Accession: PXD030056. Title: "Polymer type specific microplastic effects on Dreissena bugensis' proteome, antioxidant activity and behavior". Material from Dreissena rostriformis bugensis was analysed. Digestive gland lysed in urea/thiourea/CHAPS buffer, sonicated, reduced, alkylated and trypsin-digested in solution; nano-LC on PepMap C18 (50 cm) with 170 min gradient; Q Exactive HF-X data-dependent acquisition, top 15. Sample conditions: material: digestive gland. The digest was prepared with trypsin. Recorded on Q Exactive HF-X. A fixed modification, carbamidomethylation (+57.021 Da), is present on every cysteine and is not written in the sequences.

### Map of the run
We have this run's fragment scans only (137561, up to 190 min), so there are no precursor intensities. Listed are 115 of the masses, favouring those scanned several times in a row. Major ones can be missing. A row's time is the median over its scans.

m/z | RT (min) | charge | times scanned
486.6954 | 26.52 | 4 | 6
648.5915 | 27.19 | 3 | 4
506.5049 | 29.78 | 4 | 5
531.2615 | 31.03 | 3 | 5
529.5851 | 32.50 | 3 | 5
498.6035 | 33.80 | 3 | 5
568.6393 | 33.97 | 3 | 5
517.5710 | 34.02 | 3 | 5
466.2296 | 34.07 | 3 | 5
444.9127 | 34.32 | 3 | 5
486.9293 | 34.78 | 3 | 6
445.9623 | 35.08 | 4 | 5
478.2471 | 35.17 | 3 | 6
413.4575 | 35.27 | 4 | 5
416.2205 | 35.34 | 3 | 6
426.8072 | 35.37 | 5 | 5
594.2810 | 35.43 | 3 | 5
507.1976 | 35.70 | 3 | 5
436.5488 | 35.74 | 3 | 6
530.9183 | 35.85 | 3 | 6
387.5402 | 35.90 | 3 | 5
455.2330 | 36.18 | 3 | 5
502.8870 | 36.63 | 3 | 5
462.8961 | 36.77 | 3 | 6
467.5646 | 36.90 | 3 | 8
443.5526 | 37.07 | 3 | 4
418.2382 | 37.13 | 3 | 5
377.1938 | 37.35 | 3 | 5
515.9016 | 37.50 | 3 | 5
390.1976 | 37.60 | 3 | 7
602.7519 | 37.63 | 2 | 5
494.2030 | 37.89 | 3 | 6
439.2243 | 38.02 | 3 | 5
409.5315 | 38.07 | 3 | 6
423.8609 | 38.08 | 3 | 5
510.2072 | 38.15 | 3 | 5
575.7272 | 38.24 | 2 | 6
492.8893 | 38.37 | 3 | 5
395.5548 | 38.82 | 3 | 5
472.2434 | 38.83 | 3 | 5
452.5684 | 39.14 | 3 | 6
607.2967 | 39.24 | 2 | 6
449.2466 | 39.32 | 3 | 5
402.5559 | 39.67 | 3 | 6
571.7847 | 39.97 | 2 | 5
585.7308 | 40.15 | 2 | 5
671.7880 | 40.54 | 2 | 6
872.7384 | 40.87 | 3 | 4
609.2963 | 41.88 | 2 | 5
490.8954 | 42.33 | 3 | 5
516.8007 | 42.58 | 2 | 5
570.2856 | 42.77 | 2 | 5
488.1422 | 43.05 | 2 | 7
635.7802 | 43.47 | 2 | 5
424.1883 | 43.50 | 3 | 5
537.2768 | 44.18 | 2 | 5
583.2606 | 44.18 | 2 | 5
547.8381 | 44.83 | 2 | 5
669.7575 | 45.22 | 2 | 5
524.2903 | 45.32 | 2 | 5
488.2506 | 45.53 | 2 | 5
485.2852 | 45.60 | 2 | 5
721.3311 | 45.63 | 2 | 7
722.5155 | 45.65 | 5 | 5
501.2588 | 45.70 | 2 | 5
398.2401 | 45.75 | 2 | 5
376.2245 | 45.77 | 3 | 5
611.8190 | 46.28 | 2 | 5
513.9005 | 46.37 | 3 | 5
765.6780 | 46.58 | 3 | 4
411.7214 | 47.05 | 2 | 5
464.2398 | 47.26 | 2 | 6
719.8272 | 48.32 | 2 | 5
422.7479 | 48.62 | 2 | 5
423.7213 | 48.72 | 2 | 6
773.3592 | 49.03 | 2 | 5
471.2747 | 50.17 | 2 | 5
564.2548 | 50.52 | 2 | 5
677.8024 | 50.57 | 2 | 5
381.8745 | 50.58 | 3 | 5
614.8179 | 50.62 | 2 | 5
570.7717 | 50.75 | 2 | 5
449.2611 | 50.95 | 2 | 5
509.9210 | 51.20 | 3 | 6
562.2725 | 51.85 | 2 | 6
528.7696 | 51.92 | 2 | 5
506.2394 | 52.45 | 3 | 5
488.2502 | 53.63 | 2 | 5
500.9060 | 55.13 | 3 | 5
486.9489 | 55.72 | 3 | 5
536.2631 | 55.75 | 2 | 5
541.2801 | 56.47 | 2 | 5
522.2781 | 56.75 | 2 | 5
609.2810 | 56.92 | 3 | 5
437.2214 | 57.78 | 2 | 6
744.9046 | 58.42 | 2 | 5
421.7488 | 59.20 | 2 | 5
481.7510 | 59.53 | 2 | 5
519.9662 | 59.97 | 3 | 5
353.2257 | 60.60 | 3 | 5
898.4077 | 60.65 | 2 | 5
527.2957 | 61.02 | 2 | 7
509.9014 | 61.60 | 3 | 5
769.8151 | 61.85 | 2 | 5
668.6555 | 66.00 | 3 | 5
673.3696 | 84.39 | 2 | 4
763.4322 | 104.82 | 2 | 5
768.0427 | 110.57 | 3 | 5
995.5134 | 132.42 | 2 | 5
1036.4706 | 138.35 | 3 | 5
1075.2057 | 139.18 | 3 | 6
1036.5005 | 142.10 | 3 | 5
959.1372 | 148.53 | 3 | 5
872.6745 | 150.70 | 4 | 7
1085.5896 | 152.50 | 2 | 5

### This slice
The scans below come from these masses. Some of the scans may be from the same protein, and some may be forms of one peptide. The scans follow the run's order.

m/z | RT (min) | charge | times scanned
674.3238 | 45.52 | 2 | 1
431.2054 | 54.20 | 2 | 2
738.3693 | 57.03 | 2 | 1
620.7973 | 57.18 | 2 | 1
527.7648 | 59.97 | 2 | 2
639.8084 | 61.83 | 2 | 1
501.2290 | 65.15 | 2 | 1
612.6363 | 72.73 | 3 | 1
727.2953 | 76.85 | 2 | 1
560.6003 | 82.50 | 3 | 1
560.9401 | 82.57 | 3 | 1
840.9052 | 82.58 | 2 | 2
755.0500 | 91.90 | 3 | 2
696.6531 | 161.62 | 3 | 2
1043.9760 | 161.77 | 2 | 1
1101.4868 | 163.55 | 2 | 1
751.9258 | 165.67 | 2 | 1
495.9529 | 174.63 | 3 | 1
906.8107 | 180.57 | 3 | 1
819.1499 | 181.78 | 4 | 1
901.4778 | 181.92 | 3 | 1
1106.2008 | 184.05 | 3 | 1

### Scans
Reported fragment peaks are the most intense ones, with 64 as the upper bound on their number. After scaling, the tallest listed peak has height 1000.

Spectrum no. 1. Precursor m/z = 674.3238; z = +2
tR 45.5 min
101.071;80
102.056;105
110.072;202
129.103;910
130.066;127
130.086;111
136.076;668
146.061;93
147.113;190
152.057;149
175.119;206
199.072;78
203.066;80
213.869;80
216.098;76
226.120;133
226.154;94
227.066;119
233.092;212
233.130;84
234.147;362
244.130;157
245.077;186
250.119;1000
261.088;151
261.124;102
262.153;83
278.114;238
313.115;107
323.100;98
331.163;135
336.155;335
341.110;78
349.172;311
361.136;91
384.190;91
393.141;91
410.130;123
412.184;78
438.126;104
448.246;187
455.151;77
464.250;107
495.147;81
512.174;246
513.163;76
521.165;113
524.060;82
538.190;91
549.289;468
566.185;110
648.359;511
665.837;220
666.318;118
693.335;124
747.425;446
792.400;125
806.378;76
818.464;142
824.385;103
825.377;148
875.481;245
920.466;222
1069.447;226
Shortlist:
1) EDNNGAVVTVDSK (0.99)
Protein: 15-hydroxyprostaglandin dehydrogenase [NAD(+)] (DPMN_112901, A0A9D4KH61, Dreissena polymorpha)
Marked peaks: 102.056 a1, 129.103 y1-18, 130.086 y1-17, 147.113 y1, 227.066 b2-18, 234.147 y2, 245.077 b2, 331.163 y3-18, 341.110 b3-18, 349.172 y3, 448.246 y4, 455.151 b4-18, 512.174 b5-18, 513.163 b5-17, 549.289 y5, 648.359 y6, 747.425 y7, 818.464 y8, 875.481 y9

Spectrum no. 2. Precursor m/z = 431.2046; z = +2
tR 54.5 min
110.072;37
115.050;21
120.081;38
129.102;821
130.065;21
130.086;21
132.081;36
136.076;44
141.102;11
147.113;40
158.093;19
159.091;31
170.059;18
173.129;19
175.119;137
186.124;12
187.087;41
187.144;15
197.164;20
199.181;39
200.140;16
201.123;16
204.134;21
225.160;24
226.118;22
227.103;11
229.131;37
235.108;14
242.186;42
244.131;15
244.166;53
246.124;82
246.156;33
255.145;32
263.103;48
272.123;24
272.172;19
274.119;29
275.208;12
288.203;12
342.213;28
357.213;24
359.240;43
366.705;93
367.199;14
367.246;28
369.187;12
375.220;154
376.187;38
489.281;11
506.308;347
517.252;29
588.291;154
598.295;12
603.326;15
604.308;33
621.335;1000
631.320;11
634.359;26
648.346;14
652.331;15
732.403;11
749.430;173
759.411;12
Shortlist:
1) SWAMNPR (0.60)
Protein: 15-hydroxyprostaglandin dehydrogenase [NAD(+)] (DPMN_112901, A0A9D4KH61, Dreissena polymorpha), if the peptide is right
Marked peaks: 158.093 y1-17, 159.091 Imm-W, 175.119 y1, 246.124 a2, 255.145 y2-17, 272.172 y2, 274.119 b2, 369.187 y3-17, 517.252 y4, 588.291 y5

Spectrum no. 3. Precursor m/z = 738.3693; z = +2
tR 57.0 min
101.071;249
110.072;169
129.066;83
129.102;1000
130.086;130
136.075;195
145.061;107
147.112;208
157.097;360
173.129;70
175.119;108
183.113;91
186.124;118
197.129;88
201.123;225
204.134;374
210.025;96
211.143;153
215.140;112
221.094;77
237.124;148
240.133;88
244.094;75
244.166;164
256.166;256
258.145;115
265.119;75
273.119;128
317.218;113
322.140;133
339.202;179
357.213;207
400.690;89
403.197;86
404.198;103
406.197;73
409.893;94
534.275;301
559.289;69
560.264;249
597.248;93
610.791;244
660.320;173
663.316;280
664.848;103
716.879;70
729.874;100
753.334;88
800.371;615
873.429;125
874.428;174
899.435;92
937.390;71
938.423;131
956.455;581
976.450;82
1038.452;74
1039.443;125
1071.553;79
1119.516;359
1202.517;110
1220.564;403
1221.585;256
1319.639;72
Shortlist:
1) GVVTYGVHEGCIGK (0.99)
Protein: Uncharacterized protein (DPMN_074196, A0A9D4BDU7, Dreissena polymorpha)
Marked peaks: 110.072 Imm-H, 129.102 a2, 130.086 y1-17, 136.075 Imm-Y, 147.112 y1, 157.097 b2, 173.129 VT-28 internal, 183.113 VT-18 internal, 186.124 y2-18, 201.123 VT internal, 204.134 y2, 237.124 TY-28 internal, 256.166 b3, 265.119 TY internal, 317.218 y3, 322.140 TYG internal, 339.202 b4-18, 357.213 b4, 400.690 y7(2+), 534.275 y5, 559.289 b6-18, 560.264 y10(2+), 610.791 y11(2+), 660.320 y12(2+), 663.316 y6, 800.371 y7, 899.435 y8, 956.455 y9, 1119.516 y10, 1220.564 y11, 1319.639 y12

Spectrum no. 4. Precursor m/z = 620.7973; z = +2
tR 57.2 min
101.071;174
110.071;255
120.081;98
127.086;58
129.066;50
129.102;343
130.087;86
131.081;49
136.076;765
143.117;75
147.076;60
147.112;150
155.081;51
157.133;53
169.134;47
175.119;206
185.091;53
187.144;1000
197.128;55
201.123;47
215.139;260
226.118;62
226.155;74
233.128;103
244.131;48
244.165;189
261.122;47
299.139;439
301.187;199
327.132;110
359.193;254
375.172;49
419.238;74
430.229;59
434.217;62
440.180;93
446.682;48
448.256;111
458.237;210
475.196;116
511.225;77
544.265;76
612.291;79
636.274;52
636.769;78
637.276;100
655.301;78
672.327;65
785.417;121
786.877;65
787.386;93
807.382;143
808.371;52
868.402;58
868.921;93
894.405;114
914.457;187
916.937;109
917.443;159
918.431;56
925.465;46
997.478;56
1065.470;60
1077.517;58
Shortlist:
1) YYEIQNAPDK (0.98)
Protein: 14-3-3 domain-containing protein (DPMN_189858, A0A9D4IB75, Dreissena polymorpha)
Marked peaks: 101.071 Imm-Q, 129.102 y1-18, 130.087 y1-17, 136.076 Imm-Y, 147.112 y1, 244.131 y2-18, 299.139 a2, 327.132 b2, 359.193 y3, 430.229 y4, 544.265 y5, 612.291 p-17(2+), 655.301 y6-17, 672.327 y6, 785.417 y7, 914.457 y8, 1077.517 y9

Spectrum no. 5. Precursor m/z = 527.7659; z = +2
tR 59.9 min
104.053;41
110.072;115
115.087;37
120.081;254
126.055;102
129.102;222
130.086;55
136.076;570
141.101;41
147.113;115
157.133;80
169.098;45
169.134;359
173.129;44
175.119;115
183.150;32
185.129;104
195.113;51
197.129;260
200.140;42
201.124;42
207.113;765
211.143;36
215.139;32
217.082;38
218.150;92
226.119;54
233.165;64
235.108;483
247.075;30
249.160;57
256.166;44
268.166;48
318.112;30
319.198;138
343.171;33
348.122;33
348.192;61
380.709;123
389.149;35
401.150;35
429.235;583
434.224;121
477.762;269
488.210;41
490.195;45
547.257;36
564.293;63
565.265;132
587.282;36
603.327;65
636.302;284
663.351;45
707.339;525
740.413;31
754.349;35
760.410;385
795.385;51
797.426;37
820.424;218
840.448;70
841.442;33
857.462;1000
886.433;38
Shortlist:
1) AYIAAMDTAK (0.99)
Protein: 14-3-3 domain-containing protein (DPMN_189858, A0A9D4IB75, Dreissena polymorpha)
Marked peaks: 104.053 Imm-M, 129.102 y1-18, 130.086 y1-17, 136.076 Imm-Y, 147.113 y1, 157.133 IA-28 internal, 185.129 IA internal, 200.140 y2-18, 201.124 y2-17, 207.113 a2, 217.082 DT internal, 218.150 y2, 235.108 b2, 247.075 MD internal, 256.166 IAA internal, 318.112 AMD internal, 319.198 y3, 348.122 MDT internal, 348.192 b3, 389.149 AAMD internal, 434.224 y4, 547.257 y5-18, 565.265 y5, 636.302 y6, 707.339 y7, 820.424 y8

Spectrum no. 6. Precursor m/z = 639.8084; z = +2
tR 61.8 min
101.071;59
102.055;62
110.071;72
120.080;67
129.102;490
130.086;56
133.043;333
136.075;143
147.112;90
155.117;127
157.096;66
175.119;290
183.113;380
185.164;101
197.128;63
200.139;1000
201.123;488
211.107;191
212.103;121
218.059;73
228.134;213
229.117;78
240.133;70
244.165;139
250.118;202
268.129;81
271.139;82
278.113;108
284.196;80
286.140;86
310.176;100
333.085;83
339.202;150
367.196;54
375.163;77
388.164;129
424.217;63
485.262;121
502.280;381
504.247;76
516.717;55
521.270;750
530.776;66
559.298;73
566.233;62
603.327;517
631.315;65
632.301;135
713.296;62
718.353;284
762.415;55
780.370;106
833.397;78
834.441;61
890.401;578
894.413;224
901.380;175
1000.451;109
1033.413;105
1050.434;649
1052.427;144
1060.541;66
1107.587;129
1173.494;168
Shortlist:
1) EVGVNMQPNYK (0.99)
Protein: Uncharacterized protein (DPMN_074196, A0A9D4BDU7, Dreissena polymorpha)
Marked peaks: 101.071 Imm-Q, 102.055 a1, 129.102 y1-18, 130.086 y1-17, 136.075 Imm-Y, 147.112 y1, 201.123 a2, 211.107 b2-18, 229.117 b2, 268.129 b3-18, 271.139 GVN internal, 286.140 b3, 310.176 y2, 367.196 b4-18, 375.163 PNY internal, 424.217 y3, 504.247 y4-17, 521.270 y4, 632.301 y5-17, 780.370 y6, 894.413 y7

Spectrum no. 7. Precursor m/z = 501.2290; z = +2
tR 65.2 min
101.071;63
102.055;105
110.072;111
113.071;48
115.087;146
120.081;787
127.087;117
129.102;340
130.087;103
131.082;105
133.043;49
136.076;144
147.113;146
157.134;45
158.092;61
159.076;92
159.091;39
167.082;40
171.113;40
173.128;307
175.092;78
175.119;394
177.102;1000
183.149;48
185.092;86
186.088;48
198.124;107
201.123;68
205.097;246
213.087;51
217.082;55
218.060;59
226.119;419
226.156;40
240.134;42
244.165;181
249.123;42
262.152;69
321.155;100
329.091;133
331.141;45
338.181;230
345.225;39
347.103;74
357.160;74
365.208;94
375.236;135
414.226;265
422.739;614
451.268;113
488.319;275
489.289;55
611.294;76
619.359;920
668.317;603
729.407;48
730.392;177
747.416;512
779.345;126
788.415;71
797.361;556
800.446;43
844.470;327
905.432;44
Shortlist:
1) GFEGCIYR (0.99)
Protein: Uncharacterized protein (DPMN_074196, A0A9D4BDU7, Dreissena polymorpha)
Marked peaks: 102.055 Imm-E, 120.081 Imm-F, 133.043 Imm-C(cam), 136.076 Imm-Y, 158.092 y1-17, 175.119 y1, 177.102 a2, 205.097 b2, 321.155 y2-17, 329.091 EGC-18 internal, 331.141 GCI internal, 338.181 y2, 347.103 EGC internal, 451.268 y3, 611.294 y4, 668.317 y5, 779.345 y6-18, 797.361 y6

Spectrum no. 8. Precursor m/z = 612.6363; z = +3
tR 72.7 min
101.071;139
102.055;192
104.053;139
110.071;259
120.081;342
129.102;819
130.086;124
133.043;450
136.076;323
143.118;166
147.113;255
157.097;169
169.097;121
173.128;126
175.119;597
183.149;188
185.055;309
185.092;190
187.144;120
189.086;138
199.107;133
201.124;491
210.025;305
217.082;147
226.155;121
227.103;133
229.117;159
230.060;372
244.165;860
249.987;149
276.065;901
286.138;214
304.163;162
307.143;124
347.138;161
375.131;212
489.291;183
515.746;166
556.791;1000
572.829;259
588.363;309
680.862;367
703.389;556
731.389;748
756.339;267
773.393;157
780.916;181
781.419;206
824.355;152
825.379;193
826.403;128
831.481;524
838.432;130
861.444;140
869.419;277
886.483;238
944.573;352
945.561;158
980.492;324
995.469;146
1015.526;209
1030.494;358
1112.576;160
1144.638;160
Shortlist:
1) CDVTSEAEIKDVWKR (0.99)
Protein: 15-hydroxyprostaglandin dehydrogenase [NAD(+)] (DPMN_112901, A0A9D4KH61, Dreissena polymorpha)
Marked peaks: 102.055 Imm-E, 133.043 a1, 175.119 y1, 276.065 b2, 347.138 a3, 375.131 b3, 489.291 y3, 572.829 y9(2+), 588.363 y4, 680.862 y11(2+), 703.389 y5, 731.389 y12(2+), 780.916 y13(2+), 781.419 y13(2+)+i, 831.481 y6, 838.432 y14(2+), 944.573 y7, 1144.638 y9

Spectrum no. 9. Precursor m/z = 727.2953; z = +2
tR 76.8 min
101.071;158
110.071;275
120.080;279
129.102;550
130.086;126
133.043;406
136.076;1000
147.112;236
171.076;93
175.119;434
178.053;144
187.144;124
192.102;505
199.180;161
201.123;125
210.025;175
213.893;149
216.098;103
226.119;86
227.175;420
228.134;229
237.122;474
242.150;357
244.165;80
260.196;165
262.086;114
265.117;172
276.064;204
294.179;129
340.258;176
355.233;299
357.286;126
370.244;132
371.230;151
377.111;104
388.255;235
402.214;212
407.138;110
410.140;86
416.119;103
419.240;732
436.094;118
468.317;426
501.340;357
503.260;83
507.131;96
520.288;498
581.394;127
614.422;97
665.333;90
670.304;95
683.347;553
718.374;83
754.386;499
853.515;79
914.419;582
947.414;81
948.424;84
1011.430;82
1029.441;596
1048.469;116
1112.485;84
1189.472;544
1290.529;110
Shortlist:
1) YTCDCAYTPFR (0.99)
Protein: Uncharacterized protein (DPMN_074196, A0A9D4BDU7, Dreissena polymorpha)
Marked peaks: 120.080 Imm-F, 133.043 Imm-C(cam), 136.076 Imm-Y, 175.119 y1, 237.122 a2, 262.086 TC internal, 265.117 b2, 276.064 CD internal, 377.111 TCD internal, 402.214 y3-17, 407.138 b3-18, 419.240 y3, 436.094 CDC internal, 503.260 y4-17, 507.131 CDCA internal, 520.288 y4, 665.333 y5-18, 683.347 y5, 754.386 y6, 914.419 y7, 1011.430 y8-18, 1029.441 y8, 1189.472 y9, 1290.529 y10

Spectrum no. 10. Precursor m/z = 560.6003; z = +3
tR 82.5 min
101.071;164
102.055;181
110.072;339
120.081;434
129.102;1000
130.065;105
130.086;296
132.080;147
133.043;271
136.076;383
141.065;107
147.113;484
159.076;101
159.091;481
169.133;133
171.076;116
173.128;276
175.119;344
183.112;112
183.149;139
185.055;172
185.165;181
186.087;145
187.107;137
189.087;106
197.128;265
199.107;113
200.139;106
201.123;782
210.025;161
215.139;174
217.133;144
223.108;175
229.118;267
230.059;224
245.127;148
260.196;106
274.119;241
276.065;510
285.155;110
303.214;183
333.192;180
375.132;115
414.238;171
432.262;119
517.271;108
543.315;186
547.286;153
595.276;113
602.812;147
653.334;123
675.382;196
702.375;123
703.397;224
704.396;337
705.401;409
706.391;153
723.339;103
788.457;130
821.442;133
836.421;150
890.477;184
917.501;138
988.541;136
Compared with scan 8, this peptide measures about 156.11 Da lighter. The peaks in common include that scan's b2 and b3. Moved by the same mass: scan 8's y3 to 333.192 (y2 here), y4 to 432.262 (y3 here), y5 to 547.286 (y4 here), y6 to 675.382 (y5 here), y7 to 788.457 (y6 here).
Shortlist:
1) CDVTSEAEIKDVWK (0.99)
Protein: 15-hydroxyprostaglandin dehydrogenase [NAD(+)] (DPMN_112901, A0A9D4KH61, Dreissena polymorpha)
Marked peaks: 102.055 Imm-E, 129.102 y1-18, 130.086 y1-17, 133.043 a1, 147.113 y1, 159.091 Imm-W, 276.065 b2, 333.192 y2, 375.132 b3, 432.262 y3, 547.286 y4, 602.812 y10(2+), 653.334 y11(2+), 675.382 y5, 788.457 y6, 917.501 y7, 988.541 y8

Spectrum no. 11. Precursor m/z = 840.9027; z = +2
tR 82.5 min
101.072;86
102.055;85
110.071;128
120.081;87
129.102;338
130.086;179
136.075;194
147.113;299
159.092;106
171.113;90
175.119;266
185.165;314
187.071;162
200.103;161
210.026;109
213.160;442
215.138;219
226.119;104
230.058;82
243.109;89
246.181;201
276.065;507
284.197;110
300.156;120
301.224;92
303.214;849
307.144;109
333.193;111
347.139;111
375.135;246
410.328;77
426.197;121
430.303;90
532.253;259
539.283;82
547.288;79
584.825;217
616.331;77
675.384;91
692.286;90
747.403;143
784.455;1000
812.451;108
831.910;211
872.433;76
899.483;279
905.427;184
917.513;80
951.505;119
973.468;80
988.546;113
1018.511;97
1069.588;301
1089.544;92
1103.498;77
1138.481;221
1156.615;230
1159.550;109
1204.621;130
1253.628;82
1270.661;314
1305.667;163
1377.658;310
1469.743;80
Shortlist:
1) CDVTSEAEIKDVWK at M+1 (0.99)
Protein: 15-hydroxyprostaglandin dehydrogenase [NAD(+)] (DPMN_112901, A0A9D4KH61, Dreissena polymorpha)
Marked peaks: 102.055 Imm-E, 129.102 y1-18, 130.086 y1-17, 147.113 y1, 159.092 Imm-W, 276.065 b2, 333.193 y2, 347.139 a3, 375.135 b3, 547.288 y4, 675.384 y5, 917.513 y7, 988.546 y8, 1204.621 y10, 1305.667 y11

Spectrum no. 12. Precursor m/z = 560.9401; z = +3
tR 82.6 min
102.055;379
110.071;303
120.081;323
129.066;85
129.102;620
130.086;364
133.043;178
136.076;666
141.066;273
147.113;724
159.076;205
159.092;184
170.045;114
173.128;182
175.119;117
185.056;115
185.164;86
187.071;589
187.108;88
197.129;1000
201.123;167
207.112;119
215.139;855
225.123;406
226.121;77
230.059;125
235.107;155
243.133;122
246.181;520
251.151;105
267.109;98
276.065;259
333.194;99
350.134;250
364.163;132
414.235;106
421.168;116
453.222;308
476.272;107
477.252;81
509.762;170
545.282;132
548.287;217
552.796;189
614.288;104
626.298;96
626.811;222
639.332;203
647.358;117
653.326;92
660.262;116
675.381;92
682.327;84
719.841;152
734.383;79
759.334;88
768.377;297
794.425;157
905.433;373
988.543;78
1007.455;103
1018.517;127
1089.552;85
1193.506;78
Shortlist:
1) CDVTSEAEIKDVWK at M+1 (0.80)
Protein: 15-hydroxyprostaglandin dehydrogenase [NAD(+)] (DPMN_112901, A0A9D4KH61, Dreissena polymorpha), if the peptide is right
Marked peaks: 102.055 Imm-E, 129.102 y1-18, 130.086 y1-17, 133.043 a1, 147.113 y1, 159.092 Imm-W, 276.065 b2, 333.194 y2, 653.326 y11(2+), 675.381 y5, 988.543 y8

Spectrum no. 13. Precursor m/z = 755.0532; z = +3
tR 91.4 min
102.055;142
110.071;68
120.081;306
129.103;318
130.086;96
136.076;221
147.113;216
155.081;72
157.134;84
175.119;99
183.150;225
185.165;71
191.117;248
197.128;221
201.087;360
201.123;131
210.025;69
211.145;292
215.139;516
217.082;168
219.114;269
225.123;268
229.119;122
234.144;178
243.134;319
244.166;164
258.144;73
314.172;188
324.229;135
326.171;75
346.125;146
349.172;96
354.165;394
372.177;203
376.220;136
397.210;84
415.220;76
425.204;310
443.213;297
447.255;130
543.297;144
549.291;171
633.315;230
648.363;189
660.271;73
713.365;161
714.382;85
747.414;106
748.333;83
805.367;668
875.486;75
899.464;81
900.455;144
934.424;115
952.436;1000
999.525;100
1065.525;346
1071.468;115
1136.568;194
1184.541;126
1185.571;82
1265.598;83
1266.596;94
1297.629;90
Relative to scan 1, this peptide measures about 915.50 Da heavier. Recurring here: scan 1's y1, y2, y3, y5, y6, y7 and y9.
Shortlist:
1) AFVELVEKEDNNGAVVTVDSK (0.90)
Protein: 15-hydroxyprostaglandin dehydrogenase [NAD(+)] (DPMN_112901, A0A9D4KH61, Dreissena polymorpha)
Marked peaks: 102.055 Imm-E, 120.081 Imm-F, 129.103 y1-18, 130.086 y1-17, 147.113 y1, 191.117 a2, 219.114 b2, 234.144 y2, 349.172 y3, 549.291 y5, 648.363 y6, 747.414 y7, 875.486 y9, 899.464 b17-18(2+), 900.455 y17-17(2+)

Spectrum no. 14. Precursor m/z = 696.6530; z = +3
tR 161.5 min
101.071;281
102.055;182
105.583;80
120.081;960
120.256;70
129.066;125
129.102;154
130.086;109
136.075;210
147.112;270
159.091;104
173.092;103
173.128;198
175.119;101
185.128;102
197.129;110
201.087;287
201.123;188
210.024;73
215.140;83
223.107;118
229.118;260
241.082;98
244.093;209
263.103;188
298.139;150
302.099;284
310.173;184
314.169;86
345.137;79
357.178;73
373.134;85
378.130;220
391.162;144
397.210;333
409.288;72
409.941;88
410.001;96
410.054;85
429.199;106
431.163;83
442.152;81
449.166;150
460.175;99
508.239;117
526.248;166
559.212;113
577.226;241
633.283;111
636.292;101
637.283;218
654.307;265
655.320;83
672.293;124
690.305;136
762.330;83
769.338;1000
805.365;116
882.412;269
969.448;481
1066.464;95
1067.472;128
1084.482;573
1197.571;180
Shortlist:
1) GAFDDAIAELDSLDQESYK at M+1 (0.99)
Protein: 14-3-3 domain-containing protein (DPMN_189858, A0A9D4IB75, Dreissena polymorpha)
Marked peaks: 101.071 a2, 102.055 Imm-E, 120.081 Imm-F, 129.066 b2, 129.102 y1-18, 130.086 y1-17, 136.075 Imm-Y, 147.112 y1, 173.092 AE-28 internal, 173.128 SL-28 internal, 185.128 AI internal, 201.087 AE internal, 201.123 SL internal, 229.118 LD internal, 244.093 DQ internal, 263.103 FD internal, 302.099 DDA internal, 310.173 y2, 314.169 IAE internal, 345.137 QES internal, 357.178 LDQ internal, 373.134 DQE internal, 378.130 FDD internal, 391.162 b4, 397.210 y3, 429.199 AELD internal, 449.166 AFDD internal, 508.239 y4-18, 526.248 y4, 559.212 b6-18, 577.226 b6, 636.292 y5-18, 637.283 y5-17, 654.307 y5, 672.293 b7-18, 690.305 b7, 769.338 y6, 882.412 y7, 969.448 y8, 1066.464 y9-18, 1067.472 y9-17, 1084.482 y9, 1197.571 y10

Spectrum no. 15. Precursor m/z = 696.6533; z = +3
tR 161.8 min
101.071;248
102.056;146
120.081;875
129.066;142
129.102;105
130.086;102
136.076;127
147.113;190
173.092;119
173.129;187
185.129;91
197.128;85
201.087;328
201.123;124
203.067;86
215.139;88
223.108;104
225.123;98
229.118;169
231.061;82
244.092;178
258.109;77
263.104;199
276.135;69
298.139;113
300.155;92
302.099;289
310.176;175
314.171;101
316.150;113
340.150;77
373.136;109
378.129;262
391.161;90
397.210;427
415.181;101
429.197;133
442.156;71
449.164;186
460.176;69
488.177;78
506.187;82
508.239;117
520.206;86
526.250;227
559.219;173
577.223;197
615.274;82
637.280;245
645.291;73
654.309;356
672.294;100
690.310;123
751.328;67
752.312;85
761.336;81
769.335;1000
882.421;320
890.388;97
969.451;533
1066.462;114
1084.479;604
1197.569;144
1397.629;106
Shortlist:
1) GAFDDAIAELDSLDQESYK at M+1 (0.99)
Protein: 14-3-3 domain-containing protein (DPMN_189858, A0A9D4IB75, Dreissena polymorpha)
Marked peaks: 101.071 a2, 102.056 Imm-E, 120.081 Imm-F, 129.066 b2, 129.102 y1-18, 130.086 y1-17, 136.076 Imm-Y, 147.113 y1, 173.092 AE-28 internal, 173.129 SL-28 internal, 185.129 AI internal, 201.087 AE internal, 201.123 SL internal, 203.067 DS internal, 229.118 LD internal, 231.061 DD internal, 244.092 DQ internal, 258.109 QE internal, 263.104 FD internal, 276.135 b3, 298.139 LDS-18 internal, 300.155 DAI internal, 302.099 DDA internal, 310.176 y2, 314.171 IAE internal, 316.150 LDS internal, 373.136 DQE internal, 378.129 FDD internal, 391.161 b4, 397.210 y3, 415.181 DDAI internal, 429.197 AELD internal, 449.164 AFDD internal, 488.177 b5-18, 506.187 b5, 508.239 y4-18, 526.250 y4, 559.219 b6-18, 577.223 b6, 637.280 y5-17, 654.309 y5, 672.294 b7-18, 690.310 b7, 751.328 y6-18, 752.312 y6-17, 769.335 y6, 882.421 y7, 890.388 b9, 969.451 y8, 1066.462 y9-18, 1084.479 y9, 1197.569 y10

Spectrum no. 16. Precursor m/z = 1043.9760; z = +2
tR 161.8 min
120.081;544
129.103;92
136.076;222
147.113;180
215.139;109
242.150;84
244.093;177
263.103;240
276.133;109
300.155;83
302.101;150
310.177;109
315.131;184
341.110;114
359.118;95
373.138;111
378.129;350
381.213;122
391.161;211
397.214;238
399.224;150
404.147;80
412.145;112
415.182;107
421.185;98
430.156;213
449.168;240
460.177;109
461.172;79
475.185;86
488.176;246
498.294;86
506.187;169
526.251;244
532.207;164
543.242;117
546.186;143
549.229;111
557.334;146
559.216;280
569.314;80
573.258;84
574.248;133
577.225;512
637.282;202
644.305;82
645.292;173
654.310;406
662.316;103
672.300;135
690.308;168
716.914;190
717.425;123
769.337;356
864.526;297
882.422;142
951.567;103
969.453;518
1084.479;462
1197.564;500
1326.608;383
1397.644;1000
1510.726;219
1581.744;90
Shortlist:
1) GAFDDAIAELDSLDQESYK (0.99)
Protein: 14-3-3 domain-containing protein (DPMN_189858, A0A9D4IB75, Dreissena polymorpha)
Marked peaks: 120.081 Imm-F, 129.103 y1-18, 136.076 Imm-Y, 147.113 y1, 244.093 DQ internal, 263.103 FD internal, 276.133 b3, 300.155 DAI internal, 302.101 DDA internal, 310.177 y2, 373.138 DQE internal, 378.129 FDD internal, 391.161 b4, 415.182 DDAI internal, 449.168 AFDD internal, 488.176 b5-18, 506.187 b5, 526.251 y4, 549.229 a6, 559.216 b6-18, 577.225 b6, 637.282 y5-17, 654.310 y5, 662.316 a7, 672.300 b7-18, 690.308 b7, 769.337 y6, 882.422 y7, 969.453 y8, 1084.479 y9, 1197.564 y10, 1326.608 y11, 1397.644 y12, 1510.726 y13

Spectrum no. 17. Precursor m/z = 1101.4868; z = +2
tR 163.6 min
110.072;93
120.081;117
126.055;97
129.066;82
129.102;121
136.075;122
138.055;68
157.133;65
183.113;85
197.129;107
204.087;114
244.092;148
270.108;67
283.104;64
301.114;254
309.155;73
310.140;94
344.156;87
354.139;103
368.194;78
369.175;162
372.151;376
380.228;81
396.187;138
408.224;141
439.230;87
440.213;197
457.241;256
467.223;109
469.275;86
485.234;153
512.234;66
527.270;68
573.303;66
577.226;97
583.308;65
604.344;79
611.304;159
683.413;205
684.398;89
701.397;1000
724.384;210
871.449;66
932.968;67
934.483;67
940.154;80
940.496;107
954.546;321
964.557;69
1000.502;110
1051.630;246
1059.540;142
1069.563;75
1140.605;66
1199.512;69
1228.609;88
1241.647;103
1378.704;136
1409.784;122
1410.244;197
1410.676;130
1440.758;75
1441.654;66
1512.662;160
Relative to scan 16, this peptide measures about 115.02 Da heavier. Shared peaks include that scan's b6. Shifted by that mass: scan 16's y9 to 1199.512 (y10 here), y11 to 1441.654 (y12 here), y12 to 1512.662 (y13 here).
Shortlist:
1) GAFDDAIAELDSLDQESYKD (0.75)
Protein: 14-3-3 domain-containing protein (DPMN_189858, A0A9D4IB75, Dreissena polymorpha), if the peptide is right
Marked peaks: 120.081 Imm-F, 129.066 b2, 136.075 Imm-Y, 512.234 y4, 577.226 b6, 1199.512 y10, 1441.654 y12, 1512.662 y13

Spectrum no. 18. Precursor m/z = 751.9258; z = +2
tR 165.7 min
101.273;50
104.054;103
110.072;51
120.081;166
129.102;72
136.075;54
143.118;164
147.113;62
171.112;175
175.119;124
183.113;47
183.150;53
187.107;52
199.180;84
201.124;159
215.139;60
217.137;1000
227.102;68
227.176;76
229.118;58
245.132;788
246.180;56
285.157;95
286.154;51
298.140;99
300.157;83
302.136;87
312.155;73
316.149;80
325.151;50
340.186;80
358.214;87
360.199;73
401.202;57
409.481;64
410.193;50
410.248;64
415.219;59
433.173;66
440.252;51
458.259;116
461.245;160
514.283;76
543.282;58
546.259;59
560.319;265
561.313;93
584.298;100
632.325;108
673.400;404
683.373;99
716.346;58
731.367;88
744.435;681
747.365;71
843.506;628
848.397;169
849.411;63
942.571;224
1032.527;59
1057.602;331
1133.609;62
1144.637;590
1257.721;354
Shortlist:
1) M[Oxidation]IIADVVAIVTGGAR at M+1 (0.99)
Protein: 15-hydroxyprostaglandin dehydrogenase [NAD(+)] (DPMN_112901, A0A9D4KH61, Dreissena polymorpha)
Marked peaks: 104.054 Imm-M, 175.119 y1, 286.154 y3-17, 300.157 IAD internal, 360.199 y4, 461.245 y5, 543.282 y6-17, 560.319 y6, 673.400 y7, 744.435 y8, 843.506 y9, 942.571 y10, 1057.602 y11

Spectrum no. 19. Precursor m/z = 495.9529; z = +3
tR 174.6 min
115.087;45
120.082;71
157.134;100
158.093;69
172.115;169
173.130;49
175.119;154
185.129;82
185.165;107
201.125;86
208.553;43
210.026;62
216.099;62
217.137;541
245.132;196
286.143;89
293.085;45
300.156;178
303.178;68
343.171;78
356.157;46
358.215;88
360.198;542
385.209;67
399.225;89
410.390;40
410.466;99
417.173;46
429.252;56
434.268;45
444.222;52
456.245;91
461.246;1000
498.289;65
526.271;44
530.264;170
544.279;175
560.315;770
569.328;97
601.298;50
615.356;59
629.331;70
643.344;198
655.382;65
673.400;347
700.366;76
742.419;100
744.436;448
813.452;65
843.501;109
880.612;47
Shortlist:
1) MIIADVVAIVTGGAR (0.99)
Protein: 15-hydroxyprostaglandin dehydrogenase [NAD(+)] (DPMN_112901, A0A9D4KH61, Dreissena polymorpha)
Marked peaks: 157.134 IA-28 internal, 158.093 y1-17, 173.130 VT-28 internal, 175.119 y1, 185.129 IA internal, 201.125 VT internal, 216.099 TGG internal, 217.137 a2, 245.132 b2, 300.156 IAD internal, 303.178 y3, 343.171 y4-17, 358.215 b3, 360.198 y4, 385.209 ADVV internal, 399.225 IADV internal, 429.252 b4, 444.222 y5-17, 461.246 y5, 526.271 b5-18, 544.279 b5, 560.315 y6, 615.356 a6, 643.344 b6, 655.382 y7-18, 673.400 y7, 742.419 b7, 744.436 y8, 813.452 b8, 843.501 y9

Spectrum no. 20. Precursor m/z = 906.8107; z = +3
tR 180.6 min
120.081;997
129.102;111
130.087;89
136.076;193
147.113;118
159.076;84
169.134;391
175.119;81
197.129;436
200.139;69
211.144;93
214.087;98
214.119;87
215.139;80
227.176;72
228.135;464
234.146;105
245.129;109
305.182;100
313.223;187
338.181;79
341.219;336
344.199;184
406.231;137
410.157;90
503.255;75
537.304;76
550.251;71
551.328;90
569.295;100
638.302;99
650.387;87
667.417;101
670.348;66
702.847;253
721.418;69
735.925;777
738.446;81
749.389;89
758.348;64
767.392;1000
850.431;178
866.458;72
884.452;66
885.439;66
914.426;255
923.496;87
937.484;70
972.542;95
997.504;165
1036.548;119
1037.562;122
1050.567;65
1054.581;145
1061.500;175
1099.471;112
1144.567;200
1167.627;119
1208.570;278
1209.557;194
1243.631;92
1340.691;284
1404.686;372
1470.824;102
Shortlist:
1) GGLIINVASTAGLFPVFFM[Oxidation]PTYTASK (0.99)
Protein: 15-hydroxyprostaglandin dehydrogenase [NAD(+)] (DPMN_112901, A0A9D4KH61, Dreissena polymorpha)
Marked peaks: 120.081 Imm-F, 129.102 y1-18, 130.087 y1-17, 136.076 Imm-Y, 147.113 y1, 159.076 AS internal, 169.134 PV-28 internal, 197.129 PV internal, 200.139 a3, 214.119 NV internal, 227.176 LI internal, 228.135 b3, 234.146 y2, 245.129 FP internal, 305.182 y3, 313.223 a4, 341.219 b4, 344.199 FPV internal, 406.231 y4, 569.295 y5, 638.302 PVFFM[Oxidation] internal, 650.387 b7-17, 667.417 b7, 670.348 y6, 702.847 y12(2+), 721.418 b8-17, 738.446 b8, 749.389 y7-18, 767.392 y7, 850.431 y8-64, 914.426 y8, 997.504 y9-64, 1037.562 b12-17, 1054.581 b12, 1061.500 y9, 1144.567 y10-64, 1208.570 y10, 1243.631 y11-64, 1340.691 y12-64, 1404.686 y12

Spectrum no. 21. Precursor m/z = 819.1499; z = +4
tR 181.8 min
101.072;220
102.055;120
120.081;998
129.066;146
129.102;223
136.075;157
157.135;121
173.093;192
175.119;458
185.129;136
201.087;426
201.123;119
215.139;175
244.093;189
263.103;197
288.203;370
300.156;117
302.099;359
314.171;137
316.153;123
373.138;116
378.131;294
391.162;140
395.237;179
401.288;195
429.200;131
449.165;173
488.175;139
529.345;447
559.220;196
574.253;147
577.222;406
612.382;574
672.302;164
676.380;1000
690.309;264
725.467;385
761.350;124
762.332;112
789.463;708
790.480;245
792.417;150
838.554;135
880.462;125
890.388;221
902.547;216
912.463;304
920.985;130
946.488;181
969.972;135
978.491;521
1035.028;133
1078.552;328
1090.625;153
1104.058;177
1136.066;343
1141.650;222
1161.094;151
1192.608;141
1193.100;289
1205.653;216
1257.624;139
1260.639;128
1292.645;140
Against scan 16, the neutral mass is about 1186.63 Da heavier. The peaks in common include that scan's b4, b6 and b7.
Shortlist:
1) GAFDDAIAELDSLDQESYKDSTLIM[Oxidation]QLLR (0.99)
Protein: 14-3-3 domain-containing protein (DPMN_189858, A0A9D4IB75, Dreissena polymorpha)
Marked peaks: 101.072 a2, 102.055 Imm-E, 120.081 Imm-F, 129.066 b2, 136.075 Imm-Y, 157.135 AI-28 internal, 173.093 AE-28 internal, 175.119 y1, 185.129 AI internal, 201.087 AE internal, 201.123 SL internal, 215.139 TL internal, 244.093 DQ internal, 263.103 FD internal, 288.203 y2, 300.156 DAI internal, 302.099 DDA internal, 314.171 IAE internal, 373.138 DQE internal, 378.131 FDD internal, 391.162 b4, 395.237 y6(2+), 401.288 y3, 429.200 AELD internal, 449.165 AFDD internal, 488.175 b5-18, 529.345 y4, 559.220 b6-18, 577.222 b6, 612.382 y5-64, 672.302 b7-18, 676.380 y5, 690.309 b7, 725.467 y6-64, 761.350 b8, 789.463 y6, 792.417 y13(2+), 838.554 y7-64, 890.388 b9, 902.547 y7, 912.463 y15-17(2+), 920.985 y15(2+), 946.488 y16-64(2+), 969.972 y16-17(2+), 978.491 y16(2+), 1035.028 y17(2+), 1078.552 y18(2+), 1090.625 y9, 1104.058 y19-64(2+), 1136.066 y19(2+), 1141.650 y10-64, 1192.608 y20(2+), 1193.100 y20(2+)+i, 1205.653 y10, 1260.639 y22-64(2+), 1292.645 y22(2+)

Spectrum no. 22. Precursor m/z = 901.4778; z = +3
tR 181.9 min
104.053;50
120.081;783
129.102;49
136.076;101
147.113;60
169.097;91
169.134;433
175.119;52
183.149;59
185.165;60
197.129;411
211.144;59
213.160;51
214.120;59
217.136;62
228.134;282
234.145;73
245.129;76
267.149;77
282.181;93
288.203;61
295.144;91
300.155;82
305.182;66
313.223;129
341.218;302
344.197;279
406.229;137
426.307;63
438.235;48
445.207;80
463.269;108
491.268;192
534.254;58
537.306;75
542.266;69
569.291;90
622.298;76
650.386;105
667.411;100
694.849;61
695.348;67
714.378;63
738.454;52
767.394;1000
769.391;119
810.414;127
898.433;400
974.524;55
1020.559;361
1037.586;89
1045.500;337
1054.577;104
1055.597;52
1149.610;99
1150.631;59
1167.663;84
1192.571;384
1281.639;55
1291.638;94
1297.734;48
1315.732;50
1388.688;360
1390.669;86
Compared with scan 20, this peptide measures about 16.00 Da lighter. The peaks in common include scan 20's b7, b8, y1, y2, y3, y4, y5 and y7. Moved by the same mass, divided by the ion's charge: scan 20's y8 to 898.433, y9 to 1045.500, y10 to 1192.571, y12 to 1388.688, y12(2+) to 694.849.
Shortlist:
1) GGLIINVASTAGLFPVFFMPTYTASK (0.99)
Protein: 15-hydroxyprostaglandin dehydrogenase [NAD(+)] (DPMN_112901, A0A9D4KH61, Dreissena polymorpha)
Marked peaks: 104.053 Imm-M, 120.081 Imm-F, 129.102 y1-18, 136.076 Imm-Y, 147.113 y1, 169.134 PV-28 internal, 197.129 PV internal, 214.120 NV internal, 228.134 b3, 234.145 y2, 245.129 FP internal, 267.149 FF-28 internal, 295.144 FF internal, 305.182 y3, 313.223 a4, 341.218 b4, 344.197 FPV internal, 406.229 y4, 491.268 FPVF internal, 534.254 PTYTA internal, 569.291 y5, 650.386 b7-17, 667.411 b7, 694.849 y12(2+), 695.348 y12(2+)+i, 738.454 b8, 767.394 y7, 898.433 y8, 1045.500 y9, 1167.663 b13, 1192.571 y10, 1291.638 y11, 1388.688 y12

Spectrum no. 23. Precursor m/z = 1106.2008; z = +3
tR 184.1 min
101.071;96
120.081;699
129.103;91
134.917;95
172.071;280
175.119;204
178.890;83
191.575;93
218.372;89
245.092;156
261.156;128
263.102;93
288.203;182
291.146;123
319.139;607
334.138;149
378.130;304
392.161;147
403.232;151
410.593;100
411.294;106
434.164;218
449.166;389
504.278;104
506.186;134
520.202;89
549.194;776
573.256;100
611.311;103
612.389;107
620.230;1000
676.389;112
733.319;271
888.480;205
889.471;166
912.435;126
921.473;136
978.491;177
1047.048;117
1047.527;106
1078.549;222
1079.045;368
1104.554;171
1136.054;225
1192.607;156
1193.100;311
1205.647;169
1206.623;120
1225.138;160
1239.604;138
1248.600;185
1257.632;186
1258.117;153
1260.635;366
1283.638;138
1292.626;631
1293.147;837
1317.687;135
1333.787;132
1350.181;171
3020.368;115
Relative to scan 21, this peptide measures about 43.01 Da heavier. The peaks in common include that scan's y2, y5, y10, y16(2+), y18(2+), y19(2+), y20(2+) and y22(2+). Shifted by that mass: that scan's b2 to 172.071, b4 to 434.164, b6 to 620.230, b7 to 733.319.
Shortlist:
1) [Carbamyl]-GAFDDAIAELDSLDQESYKDSTLIM[Oxidation]QLLR (0.90)
Protein: 14-3-3 domain-containing protein (DPMN_189858, A0A9D4IB75, Dreissena polymorpha)
Marked peaks: 101.071 Imm-Q, 120.081 Imm-F, 172.071 b2, 175.119 y1, 263.102 FD internal, 288.203 y2, 291.146 a3, 319.139 b3, 334.138 AFD internal, 378.130 FDD internal, 434.164 b4, 449.166 AFDD internal, 549.194 b5, 620.230 b6, 676.389 y5, 733.319 b7, 978.491 y16(2+), 1078.549 y18(2+), 1079.045 y18(2+)+i, 1136.054 y19(2+), 1192.607 y20(2+), 1193.100 y20(2+)+i, 1205.647 y10, 1248.600 y21-17(2+), 1283.638 y22-18(2+), 1292.626 y22(2+)

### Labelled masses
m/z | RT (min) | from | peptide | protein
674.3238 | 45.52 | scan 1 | EDNNGAVVTVDSK | 15-hydroxyprostaglandin dehydrogenase [NAD(+)] (A0A9D4KH61)
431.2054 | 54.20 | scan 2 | SWAMNPR (uncertain) | 15-hydroxyprostaglandin dehydrogenase [NAD(+)] (A0A9D4KH61), if the peptide is right
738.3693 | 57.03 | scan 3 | GVVTYGVHEGCIGK | Uncharacterized protein (A0A9D4BDU7)
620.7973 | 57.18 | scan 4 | YYEIQNAPDK | 14-3-3 domain-containing protein (A0A9D4IB75)
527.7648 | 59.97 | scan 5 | AYIAAMDTAK | 14-3-3 domain-containing protein (A0A9D4IB75)
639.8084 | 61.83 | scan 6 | EVGVNMQPNYK | Uncharacterized protein (A0A9D4BDU7)
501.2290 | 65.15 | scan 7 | GFEGCIYR | Uncharacterized protein (A0A9D4BDU7)
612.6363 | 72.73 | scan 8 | CDVTSEAEIKDVWKR | 15-hydroxyprostaglandin dehydrogenase [NAD(+)] (A0A9D4KH61)
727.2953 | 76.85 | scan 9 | YTCDCAYTPFR | Uncharacterized protein (A0A9D4BDU7)
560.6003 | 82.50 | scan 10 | CDVTSEAEIKDVWK | 15-hydroxyprostaglandin dehydrogenase [NAD(+)] (A0A9D4KH61)
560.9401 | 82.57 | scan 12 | CDVTSEAEIKDVWK at M+1 (uncertain) | 15-hydroxyprostaglandin dehydrogenase [NAD(+)] (A0A9D4KH61), if the peptide is right
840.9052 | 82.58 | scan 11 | CDVTSEAEIKDVWK at M+1 | 15-hydroxyprostaglandin dehydrogenase [NAD(+)] (A0A9D4KH61)
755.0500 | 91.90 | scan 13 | AFVELVEKEDNNGAVVTVDSK | 15-hydroxyprostaglandin dehydrogenase [NAD(+)] (A0A9D4KH61)
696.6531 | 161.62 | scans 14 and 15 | GAFDDAIAELDSLDQESYK at M+1 | 14-3-3 domain-containing protein (A0A9D4IB75)
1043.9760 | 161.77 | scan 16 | GAFDDAIAELDSLDQESYK | 14-3-3 domain-containing protein (A0A9D4IB75)
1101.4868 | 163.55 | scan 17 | GAFDDAIAELDSLDQESYKD (uncertain) | 14-3-3 domain-containing protein (A0A9D4IB75), if the peptide is right
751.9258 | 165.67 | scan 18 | M[Oxidation]IIADVVAIVTGGAR at M+1 | 15-hydroxyprostaglandin dehydrogenase [NAD(+)] (A0A9D4KH61)
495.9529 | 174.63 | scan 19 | MIIADVVAIVTGGAR | 15-hydroxyprostaglandin dehydrogenase [NAD(+)] (A0A9D4KH61)
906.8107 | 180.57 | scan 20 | GGLIINVASTAGLFPVFFM[Oxidation]PTYTASK | 15-hydroxyprostaglandin dehydrogenase [NAD(+)] (A0A9D4KH61)
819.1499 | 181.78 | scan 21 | GAFDDAIAELDSLDQESYKDSTLIM[Oxidation]QLLR | 14-3-3 domain-containing protein (A0A9D4IB75)
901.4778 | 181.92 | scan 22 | GGLIINVASTAGLFPVFFMPTYTASK | 15-hydroxyprostaglandin dehydrogenase [NAD(+)] (A0A9D4KH61)
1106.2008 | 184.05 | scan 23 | [Carbamyl]-GAFDDAIAELDSLDQESYKDSTLIM[Oxidation]QLLR | 14-3-3 domain-containing protein (A0A9D4IB75)

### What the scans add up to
- Scans 1, 8, 10, 11, 13, 18, 19, 20 and 22: 6 peptides of 15-hydroxyprostaglandin dehydrogenase [NAD(+)] (DPMN_112901, A0A9D4KH61, Dreissena polymorpha). These scans cover residues 1-15, 63-77, 130-155 and 228-248 of its 262 residues. Scans 2 and 12 may belong here too.
- Scans 3, 6, 7 and 9: 4 peptides of Uncharacterized protein (DPMN_074196, A0A9D4BDU7, Dreissena polymorpha). These scans cover residues 58-71, 90-100, 107-117 and 254-261 of its 400 residues.
- Scans 4, 5, 14, 15, 16, 21 and 23: 4 peptides of 14-3-3 domain-containing protein (DPMN_189858, A0A9D4IB75, Dreissena polymorpha). These scans cover residues 155-164, 185-194 and 201-229 of its 248 residues. Scan 17 may belong here too.